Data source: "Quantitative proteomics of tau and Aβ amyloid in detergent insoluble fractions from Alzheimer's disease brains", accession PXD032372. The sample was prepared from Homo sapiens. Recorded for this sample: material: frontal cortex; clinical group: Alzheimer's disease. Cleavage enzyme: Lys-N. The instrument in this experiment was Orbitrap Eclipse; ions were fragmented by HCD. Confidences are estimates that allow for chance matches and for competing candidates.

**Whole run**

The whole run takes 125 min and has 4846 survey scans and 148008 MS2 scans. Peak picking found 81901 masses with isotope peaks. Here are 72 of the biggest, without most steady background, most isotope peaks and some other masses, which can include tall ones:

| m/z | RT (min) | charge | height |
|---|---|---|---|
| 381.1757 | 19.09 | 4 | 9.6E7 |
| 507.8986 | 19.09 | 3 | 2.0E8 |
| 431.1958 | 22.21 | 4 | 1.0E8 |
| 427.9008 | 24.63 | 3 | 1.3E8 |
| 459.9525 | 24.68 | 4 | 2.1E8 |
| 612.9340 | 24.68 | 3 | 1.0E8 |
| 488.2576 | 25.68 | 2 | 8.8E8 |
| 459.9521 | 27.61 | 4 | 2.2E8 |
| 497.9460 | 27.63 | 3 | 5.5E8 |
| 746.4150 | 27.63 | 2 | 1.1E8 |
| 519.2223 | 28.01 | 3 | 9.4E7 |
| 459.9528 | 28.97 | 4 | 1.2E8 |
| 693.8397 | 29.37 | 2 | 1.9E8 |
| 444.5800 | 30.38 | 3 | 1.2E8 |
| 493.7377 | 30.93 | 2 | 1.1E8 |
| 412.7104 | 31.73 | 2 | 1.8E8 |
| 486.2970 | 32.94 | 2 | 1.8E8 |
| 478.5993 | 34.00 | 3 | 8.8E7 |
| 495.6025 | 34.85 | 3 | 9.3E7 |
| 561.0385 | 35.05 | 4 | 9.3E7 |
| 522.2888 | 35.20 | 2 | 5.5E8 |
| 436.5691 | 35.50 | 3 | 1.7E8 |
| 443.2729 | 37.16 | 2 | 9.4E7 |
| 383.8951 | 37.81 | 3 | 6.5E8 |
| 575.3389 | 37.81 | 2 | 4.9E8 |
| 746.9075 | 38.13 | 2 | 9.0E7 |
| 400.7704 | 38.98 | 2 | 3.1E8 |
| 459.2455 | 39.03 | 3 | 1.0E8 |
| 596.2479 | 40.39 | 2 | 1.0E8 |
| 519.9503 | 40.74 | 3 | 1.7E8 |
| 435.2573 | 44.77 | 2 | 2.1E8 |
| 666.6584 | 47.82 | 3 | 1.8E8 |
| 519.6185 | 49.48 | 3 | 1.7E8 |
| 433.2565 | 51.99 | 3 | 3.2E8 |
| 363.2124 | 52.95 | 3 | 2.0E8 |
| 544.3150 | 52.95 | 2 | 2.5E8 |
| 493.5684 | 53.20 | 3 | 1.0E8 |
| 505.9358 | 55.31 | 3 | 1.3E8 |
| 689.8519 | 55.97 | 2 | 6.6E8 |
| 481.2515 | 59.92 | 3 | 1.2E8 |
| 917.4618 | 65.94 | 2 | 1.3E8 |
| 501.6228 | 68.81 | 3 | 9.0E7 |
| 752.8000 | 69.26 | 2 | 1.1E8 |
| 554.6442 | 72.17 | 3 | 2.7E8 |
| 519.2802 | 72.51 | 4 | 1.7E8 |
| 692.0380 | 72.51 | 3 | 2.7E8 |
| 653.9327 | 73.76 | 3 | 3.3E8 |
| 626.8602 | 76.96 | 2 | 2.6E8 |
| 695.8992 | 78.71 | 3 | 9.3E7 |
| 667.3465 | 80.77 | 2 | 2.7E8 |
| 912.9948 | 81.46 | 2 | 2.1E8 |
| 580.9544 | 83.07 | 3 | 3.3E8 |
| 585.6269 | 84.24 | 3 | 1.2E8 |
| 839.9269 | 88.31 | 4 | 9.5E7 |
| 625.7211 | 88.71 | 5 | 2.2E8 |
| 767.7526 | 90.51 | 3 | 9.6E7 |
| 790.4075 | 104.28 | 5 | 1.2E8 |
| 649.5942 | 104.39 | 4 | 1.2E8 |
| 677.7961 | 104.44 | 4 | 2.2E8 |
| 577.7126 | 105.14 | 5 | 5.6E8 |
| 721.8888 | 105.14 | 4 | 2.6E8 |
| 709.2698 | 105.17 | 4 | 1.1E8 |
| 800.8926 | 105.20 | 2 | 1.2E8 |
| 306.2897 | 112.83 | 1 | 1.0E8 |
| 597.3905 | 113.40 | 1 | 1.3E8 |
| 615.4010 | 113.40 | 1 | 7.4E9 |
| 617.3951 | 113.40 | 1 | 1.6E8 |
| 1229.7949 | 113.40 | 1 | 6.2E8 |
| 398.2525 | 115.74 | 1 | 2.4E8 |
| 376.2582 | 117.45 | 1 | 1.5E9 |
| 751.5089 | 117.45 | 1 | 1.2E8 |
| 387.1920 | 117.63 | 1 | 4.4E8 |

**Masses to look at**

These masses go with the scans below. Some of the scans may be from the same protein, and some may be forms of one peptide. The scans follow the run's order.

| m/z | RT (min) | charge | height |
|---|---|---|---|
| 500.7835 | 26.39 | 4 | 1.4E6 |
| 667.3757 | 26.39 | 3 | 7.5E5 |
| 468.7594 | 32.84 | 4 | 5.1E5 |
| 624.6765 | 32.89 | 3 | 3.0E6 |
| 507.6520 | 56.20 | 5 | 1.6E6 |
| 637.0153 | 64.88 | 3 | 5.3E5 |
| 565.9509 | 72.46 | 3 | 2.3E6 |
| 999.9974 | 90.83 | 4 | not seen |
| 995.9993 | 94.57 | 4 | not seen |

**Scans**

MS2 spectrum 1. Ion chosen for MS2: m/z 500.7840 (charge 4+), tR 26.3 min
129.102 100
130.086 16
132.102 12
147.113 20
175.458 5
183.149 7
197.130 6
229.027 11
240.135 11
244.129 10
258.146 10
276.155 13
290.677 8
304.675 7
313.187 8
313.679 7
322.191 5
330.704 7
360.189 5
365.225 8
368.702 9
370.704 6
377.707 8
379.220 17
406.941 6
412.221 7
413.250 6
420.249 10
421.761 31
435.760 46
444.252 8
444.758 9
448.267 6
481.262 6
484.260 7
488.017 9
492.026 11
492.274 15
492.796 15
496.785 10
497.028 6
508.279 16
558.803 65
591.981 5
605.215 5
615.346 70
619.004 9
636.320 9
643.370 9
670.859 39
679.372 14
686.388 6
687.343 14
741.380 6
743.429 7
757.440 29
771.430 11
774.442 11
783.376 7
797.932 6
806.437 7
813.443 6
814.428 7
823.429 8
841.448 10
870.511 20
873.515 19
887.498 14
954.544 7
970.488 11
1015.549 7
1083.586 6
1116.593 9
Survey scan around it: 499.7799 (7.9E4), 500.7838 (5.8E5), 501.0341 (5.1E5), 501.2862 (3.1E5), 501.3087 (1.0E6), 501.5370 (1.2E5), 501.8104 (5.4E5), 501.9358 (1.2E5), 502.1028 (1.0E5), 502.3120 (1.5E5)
Peak annotations:
y1-H2O	129.102
y1-NH3	130.086
y1	147.113
y2-H2O	258.146
y2	276.155
b6-H2O^2	313.187
b6-NH3^2	313.679
b6^2	322.191
b7-NH3^2	377.707
y8^2	444.252
y9^2	508.279
y10^2	558.803
y11^2	615.346
b6	643.370
y12-NH3^2	670.859
y12^2	679.372
b7	771.430
b15-NH3^2	797.932
b15^2	806.437
y7-NH3	813.443
y15-NH3^2	814.428
y8	887.498
y9	1015.549
y10	1116.593
Match: KVKDATQITQGPRSTIEK
Chance of being right: 90%
Source protein: Neural cell adhesion molecule L1 (L1CAM, P32004)

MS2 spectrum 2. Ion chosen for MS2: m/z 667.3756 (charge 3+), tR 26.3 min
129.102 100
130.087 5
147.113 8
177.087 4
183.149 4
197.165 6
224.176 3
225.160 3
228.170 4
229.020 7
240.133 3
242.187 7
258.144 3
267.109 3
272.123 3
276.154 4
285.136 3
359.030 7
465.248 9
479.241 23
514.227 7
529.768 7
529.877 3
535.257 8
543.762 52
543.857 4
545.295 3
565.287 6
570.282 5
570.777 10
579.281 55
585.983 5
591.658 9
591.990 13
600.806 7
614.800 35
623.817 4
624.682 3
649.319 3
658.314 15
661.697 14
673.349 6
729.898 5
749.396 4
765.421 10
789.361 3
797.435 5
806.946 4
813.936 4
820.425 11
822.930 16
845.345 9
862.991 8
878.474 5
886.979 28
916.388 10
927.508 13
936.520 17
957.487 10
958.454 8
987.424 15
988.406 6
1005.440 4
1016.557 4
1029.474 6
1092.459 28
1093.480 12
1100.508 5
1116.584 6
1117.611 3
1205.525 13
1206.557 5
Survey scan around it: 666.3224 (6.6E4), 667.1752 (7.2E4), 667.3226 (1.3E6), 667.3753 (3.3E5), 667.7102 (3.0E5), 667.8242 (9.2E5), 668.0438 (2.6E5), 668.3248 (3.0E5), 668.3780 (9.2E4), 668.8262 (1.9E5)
Same neutral mass as scan 1, at another charge and at about the same time. Shared peaks include that scan's y1, y2 and y10.
Peak annotations:
y1-H2O	129.102
y1-NH3	130.087
y1	147.113
b2	228.170
y2-H2O	258.144
y2	276.154
y16^3	591.658
y16^3 13C	591.990
y17^3	624.682
precursor-NH3^3	661.697
y13^2	729.898
y14^2	765.421
b15-H2O^2	797.435
y15-H2O^2	813.936
y15^2	822.930
b16^2	862.991
y16-NH3^2	878.474
y16^2	886.979
b17^2	927.508
y17^2	936.520
y10	1116.584
Match: KVKDATQITQGPRSTIEK
Chance of being right: 90%
Source protein: Neural cell adhesion molecule L1 (L1CAM, P32004)

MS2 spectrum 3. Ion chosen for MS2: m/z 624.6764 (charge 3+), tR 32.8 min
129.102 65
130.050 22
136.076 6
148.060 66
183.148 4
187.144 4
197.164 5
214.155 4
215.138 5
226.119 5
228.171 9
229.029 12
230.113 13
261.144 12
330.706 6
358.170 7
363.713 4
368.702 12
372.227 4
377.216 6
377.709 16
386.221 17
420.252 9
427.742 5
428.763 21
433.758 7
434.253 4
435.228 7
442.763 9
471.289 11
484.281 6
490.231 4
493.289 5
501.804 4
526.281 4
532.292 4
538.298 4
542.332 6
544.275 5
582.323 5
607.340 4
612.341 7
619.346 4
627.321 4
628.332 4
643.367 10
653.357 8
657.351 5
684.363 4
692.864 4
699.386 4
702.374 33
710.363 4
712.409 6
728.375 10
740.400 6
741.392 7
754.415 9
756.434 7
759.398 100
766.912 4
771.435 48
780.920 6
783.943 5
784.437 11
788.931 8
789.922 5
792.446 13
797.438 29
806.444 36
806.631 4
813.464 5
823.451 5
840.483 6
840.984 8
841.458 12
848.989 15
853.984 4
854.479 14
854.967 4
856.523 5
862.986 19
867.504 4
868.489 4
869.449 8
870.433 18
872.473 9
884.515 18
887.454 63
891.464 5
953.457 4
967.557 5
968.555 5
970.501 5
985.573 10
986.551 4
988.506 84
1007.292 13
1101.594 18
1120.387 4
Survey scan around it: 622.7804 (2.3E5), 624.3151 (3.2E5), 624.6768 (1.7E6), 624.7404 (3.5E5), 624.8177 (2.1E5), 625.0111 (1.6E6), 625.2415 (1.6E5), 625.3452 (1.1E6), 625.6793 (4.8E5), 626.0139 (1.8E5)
Compared with scan 2, the neutral mass is about 128.10 Da lighter. Recurring here: that scan's b2 and b16^2. Shifted by that mass, divided by the ion's charge: that scan's y2 to 148.060 (y1 here), y10 to 988.506 (y9 here), y17^2 to 872.473 (y16^2 here).
Peak annotations:
y1-H2O	130.050
y1	148.060
int IT-CO	187.144
int IT	215.138
b2	228.171
int TQ	230.113
y2	261.144
b7-H2O^2	377.216
b7-NH3^2	377.709
b7^2	386.221
b8-H2O^2	433.758
b8-NH3^2	434.253
y8-H2O^2	435.228
b8^2	442.763
b4	471.289
b9-H2O^2	484.281
b9^2	493.289
b5	542.332
b6	643.367
y12-NH3^2	657.351
y6-H2O	684.363
y13-NH3^2	692.864
y6	702.374
b13^2	712.409
y7-H2O	741.392
b7-NH3	754.415
y7	759.398
b7	771.435
b15-H2O^2	797.438
b15^2	806.444
b16-H2O^2	853.984
b16-NH3^2	854.479
a8	856.523
b16^2	862.986
b8-NH3	867.504
y8-H2O	869.449
y8-NH3	870.433
y16^2	872.473
b8	884.515
y8	887.454
b9-H2O	967.557
b9-NH3	968.555
y9-H2O	970.501
b9	985.573
y9	988.506
y10	1101.594
Match: KVKDATQITQGPRSTIE
Chance of being right: 99%
Source protein: Neural cell adhesion molecule L1 (L1CAM, P32004)

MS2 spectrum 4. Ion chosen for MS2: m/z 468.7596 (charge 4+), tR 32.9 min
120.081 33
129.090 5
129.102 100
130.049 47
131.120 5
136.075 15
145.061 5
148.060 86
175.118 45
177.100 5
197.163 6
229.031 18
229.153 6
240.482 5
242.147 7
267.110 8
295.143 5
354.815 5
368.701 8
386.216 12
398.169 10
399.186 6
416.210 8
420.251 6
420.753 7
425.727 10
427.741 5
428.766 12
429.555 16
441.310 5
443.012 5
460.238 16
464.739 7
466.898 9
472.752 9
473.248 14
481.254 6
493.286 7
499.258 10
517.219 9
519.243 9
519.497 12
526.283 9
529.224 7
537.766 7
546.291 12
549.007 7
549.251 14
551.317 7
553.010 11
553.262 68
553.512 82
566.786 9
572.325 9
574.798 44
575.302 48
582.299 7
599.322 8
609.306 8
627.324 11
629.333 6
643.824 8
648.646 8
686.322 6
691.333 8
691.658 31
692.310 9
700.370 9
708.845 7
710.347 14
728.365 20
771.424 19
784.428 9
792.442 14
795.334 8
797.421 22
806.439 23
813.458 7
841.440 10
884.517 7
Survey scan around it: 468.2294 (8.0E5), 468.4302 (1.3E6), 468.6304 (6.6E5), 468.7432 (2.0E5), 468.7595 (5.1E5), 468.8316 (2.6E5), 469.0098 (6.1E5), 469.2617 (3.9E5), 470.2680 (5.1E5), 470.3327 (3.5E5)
The same neutral mass as scan 3, at another charge and at about the same time. Recurring here: scan 3's b7, b7^2, b8, b9^2, b15^2 and y1.
Peak annotations:
y1-H2O	130.049
y1	148.060
b7^2	386.216
b9^2	493.286
b7	771.424
b15^2	806.439
b8	884.517
Match: KVKDATQITQGPRSTIE
Chance of being right: 90%
Source protein: Neural cell adhesion molecule L1 (L1CAM, P32004)

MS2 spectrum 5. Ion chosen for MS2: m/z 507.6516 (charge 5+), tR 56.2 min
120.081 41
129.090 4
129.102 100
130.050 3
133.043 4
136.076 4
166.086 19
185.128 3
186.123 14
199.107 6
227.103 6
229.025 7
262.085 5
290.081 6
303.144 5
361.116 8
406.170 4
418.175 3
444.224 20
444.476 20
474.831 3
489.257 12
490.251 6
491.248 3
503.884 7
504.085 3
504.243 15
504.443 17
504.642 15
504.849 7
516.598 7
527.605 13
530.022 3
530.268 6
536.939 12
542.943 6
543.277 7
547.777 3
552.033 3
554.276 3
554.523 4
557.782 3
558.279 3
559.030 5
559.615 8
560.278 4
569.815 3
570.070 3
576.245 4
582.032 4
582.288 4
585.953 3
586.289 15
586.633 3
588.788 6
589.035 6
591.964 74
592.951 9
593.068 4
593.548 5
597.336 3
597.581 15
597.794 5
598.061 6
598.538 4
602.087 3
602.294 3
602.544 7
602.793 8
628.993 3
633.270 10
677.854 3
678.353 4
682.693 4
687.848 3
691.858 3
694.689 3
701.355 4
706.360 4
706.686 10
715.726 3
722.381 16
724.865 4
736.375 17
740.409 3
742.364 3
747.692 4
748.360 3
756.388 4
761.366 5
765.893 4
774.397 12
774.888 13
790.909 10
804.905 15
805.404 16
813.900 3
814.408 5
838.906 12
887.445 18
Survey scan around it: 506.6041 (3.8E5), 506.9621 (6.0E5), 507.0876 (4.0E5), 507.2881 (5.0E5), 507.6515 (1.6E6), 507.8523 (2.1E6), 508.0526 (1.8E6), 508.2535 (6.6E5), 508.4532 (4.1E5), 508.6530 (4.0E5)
Peak annotations:
imm(F)	120.081
imm(C(cam))	133.043
y1	166.086
y2	303.144
int C(+57.02)EA	361.116
b3	418.175
precursor-NH3^5	504.243
precursor-NH3^5 13C	504.443
precursor-NH3^5 13C2	504.642
y12^3	516.598
y13^3	559.615
b5	576.245
y14^3	591.964
b15^3	602.294
b6	633.270
y17^3	682.693
y18^3	706.360
y11^2	724.865
b7	761.366
y12-NH3^2	765.893
y12^2	774.397
y13^2	838.906
y14^2	887.445
Match: KC(+57.02)EASGKPEVQFRWTRDGVHF
Chance of being right: 99%
Source protein: Neural cell adhesion molecule L1 (L1CAM, P32004)

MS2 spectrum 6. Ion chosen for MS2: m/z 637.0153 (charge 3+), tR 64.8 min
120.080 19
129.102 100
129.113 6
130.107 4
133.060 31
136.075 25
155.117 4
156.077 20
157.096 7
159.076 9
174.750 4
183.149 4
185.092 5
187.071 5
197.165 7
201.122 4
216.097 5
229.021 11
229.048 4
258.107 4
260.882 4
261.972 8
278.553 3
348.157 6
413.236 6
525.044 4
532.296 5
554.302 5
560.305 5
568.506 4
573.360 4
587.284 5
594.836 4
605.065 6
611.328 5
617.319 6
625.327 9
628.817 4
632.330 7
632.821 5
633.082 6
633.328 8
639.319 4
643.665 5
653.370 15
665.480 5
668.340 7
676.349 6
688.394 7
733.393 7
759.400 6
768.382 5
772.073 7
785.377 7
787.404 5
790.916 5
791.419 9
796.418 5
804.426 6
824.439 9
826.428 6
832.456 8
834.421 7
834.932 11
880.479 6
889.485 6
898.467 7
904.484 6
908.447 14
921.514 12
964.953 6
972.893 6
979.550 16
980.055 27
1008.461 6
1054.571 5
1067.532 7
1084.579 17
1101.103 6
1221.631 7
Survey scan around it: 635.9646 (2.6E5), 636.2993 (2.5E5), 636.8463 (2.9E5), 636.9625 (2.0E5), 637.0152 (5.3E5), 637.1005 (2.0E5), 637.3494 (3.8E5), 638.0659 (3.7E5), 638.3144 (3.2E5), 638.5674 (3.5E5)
Peak annotations:
imm(F)	120.080
imm(R)	129.113
y1	133.060
imm(Y)	136.075
int SPY	348.157
b7^2	413.236
y10^2	611.328
b6	688.394
y12-H2O^2	733.393
y13^2	790.916
y13^2 13C	791.419
b14^2	832.456
y14^2	834.421
b15-NH3^2	880.479
y8-NH3	904.484
y8	921.514
y9-NH3	1067.532
y9	1084.579
y10	1221.631
Match: KLSPYVHYTFRVTAIN
Chance of being right: 90%
Source protein: Neural cell adhesion molecule L1 (L1CAM, P32004)

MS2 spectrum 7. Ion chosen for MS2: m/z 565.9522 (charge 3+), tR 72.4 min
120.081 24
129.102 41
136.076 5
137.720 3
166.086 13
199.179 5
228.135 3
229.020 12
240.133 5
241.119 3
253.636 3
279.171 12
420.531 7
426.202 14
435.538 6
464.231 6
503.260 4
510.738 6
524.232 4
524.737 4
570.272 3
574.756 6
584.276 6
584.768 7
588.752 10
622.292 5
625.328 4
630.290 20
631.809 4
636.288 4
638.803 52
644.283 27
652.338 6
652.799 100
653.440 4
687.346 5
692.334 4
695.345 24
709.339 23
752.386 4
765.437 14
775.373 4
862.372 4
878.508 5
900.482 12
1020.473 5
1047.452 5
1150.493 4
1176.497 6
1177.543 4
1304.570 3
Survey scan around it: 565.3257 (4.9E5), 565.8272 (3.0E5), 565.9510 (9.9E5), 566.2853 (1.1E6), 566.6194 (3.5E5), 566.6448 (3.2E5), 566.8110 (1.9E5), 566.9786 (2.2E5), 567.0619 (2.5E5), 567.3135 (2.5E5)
Peak annotations:
imm(F)	120.081
y1	166.086
b2-H2O	240.133
b2-NH3	241.119
y2	279.171
b4-NH3	426.202
b8^2	510.738
b9^2	584.276
b10-NH3^2	644.283
b10^2	652.799
b11^2	709.339
y12-H2O^2	775.373
b8	1020.473
b9-NH3	1150.493
b10	1304.570
Match: KEGQC(+57.02)NFRFHILF
Chance of being right: 90%
Source protein: Neural cell adhesion molecule L1 (L1CAM, P32004)

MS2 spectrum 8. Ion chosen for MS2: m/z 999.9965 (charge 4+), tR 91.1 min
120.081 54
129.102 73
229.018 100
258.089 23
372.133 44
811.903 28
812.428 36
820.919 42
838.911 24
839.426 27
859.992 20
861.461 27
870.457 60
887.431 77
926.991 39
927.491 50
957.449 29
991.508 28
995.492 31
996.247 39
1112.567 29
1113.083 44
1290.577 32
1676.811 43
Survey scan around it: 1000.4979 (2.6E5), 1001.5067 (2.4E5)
Peak annotations:
int PC(+57.02)	258.089
int PC(+57.02)N	372.133
b15-H2O^2	811.903
b15^2	820.919
y14^2	838.911
b16-H2O^2	861.461
b16^2	870.457
y15^2	887.431
b17^2	926.991
b17^2 13C	927.491
precursor-H2O^4	995.492
b20^2	1112.567
y14	1676.811
Match: KETVKPVEVEEGESVVLPC(+57.02)NPPPSAEPLRIYWM(+15.99)NS
Chance of being right: 60%
Source protein: Neural cell adhesion molecule L1 (L1CAM, P32004), if the peptide is right

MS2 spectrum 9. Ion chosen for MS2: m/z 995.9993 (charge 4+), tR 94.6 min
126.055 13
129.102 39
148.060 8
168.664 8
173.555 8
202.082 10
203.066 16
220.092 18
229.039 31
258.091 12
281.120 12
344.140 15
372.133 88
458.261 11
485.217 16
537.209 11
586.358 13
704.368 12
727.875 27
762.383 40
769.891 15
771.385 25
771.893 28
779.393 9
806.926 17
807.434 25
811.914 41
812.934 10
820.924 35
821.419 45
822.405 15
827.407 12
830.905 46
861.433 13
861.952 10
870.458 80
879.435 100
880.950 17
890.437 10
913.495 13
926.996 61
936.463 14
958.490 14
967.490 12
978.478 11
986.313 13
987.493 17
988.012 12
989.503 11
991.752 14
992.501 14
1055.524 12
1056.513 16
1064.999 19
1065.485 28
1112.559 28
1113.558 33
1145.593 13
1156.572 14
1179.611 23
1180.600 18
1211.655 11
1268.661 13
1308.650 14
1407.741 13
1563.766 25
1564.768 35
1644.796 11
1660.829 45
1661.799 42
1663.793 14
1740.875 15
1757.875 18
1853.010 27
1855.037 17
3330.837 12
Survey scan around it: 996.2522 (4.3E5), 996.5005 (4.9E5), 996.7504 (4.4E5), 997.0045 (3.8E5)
Peak annotations:
y2-H2O	202.082
y2-NH3	203.066
y2	220.092
int PC(+57.02)	258.091
int PC(+57.02)N	372.133
b4	458.261
int LPC(+57.02)N	485.217
y4	537.209
b5	586.358
b13^2	727.875
b14-H2O^2	762.383
b14^2	771.385
b14^2 13C	771.893
b15-H2O^2	811.914
b15^2	820.924
b15^2 13C	821.419
y14-NH3^2	822.405
y14^2	830.905
b16-NH3^2	861.952
b16^2	870.458
y15^2	879.435
b17^2	926.996
y16^2	936.463
precursor-NH3^4	991.752
b19^2	1055.524
y18^2	1064.999
b20^2	1112.559
y9	1179.611
b11	1268.661
y10	1308.650
y13	1563.766
y13 13C	1564.768
y14	1660.829
y15-NH3	1740.875
y15	1757.875
b17	1853.010
Match: KETVKPVEVEEGESVVLPC(+57.02)NPPPSAEPLRIYWMNS
Chance of being right: 90%
Source protein: Neural cell adhesion molecule L1 (L1CAM, P32004)

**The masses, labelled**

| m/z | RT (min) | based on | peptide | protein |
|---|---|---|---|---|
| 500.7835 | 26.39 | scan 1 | KVKDATQITQGPRSTIEK | L1CAM |
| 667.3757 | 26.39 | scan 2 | KVKDATQITQGPRSTIEK | L1CAM |
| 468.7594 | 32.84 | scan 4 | KVKDATQITQGPRSTIE | L1CAM |
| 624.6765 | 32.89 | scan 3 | KVKDATQITQGPRSTIE | L1CAM |
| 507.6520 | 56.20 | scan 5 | KC(+57.02)EASGKPEVQFRWTRDGVHF | L1CAM |
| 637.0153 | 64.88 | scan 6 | KLSPYVHYTFRVTAIN | L1CAM |
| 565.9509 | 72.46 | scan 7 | KEGQC(+57.02)NFRFHILF | L1CAM |
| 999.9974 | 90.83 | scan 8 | KETVKPVEVEEGESVVLPC(+57.02)NPPPSAEPLRIYWM(+15.99)NS (uncertain) | L1CAM, if the peptide is right |
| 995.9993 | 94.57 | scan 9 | KETVKPVEVEEGESVVLPC(+57.02)NPPPSAEPLRIYWMNS | L1CAM |

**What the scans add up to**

- Scans 1, 2, 3, 4, 5, 6, 7 and 9: 6 peptides of Neural cell adhesion molecule L1 (L1CAM, P32004). These scans cover residues 56-76, 140-174, 513-530, 678-693 and 1039-1051 of its 1257 residues. Scan 8 may belong here too.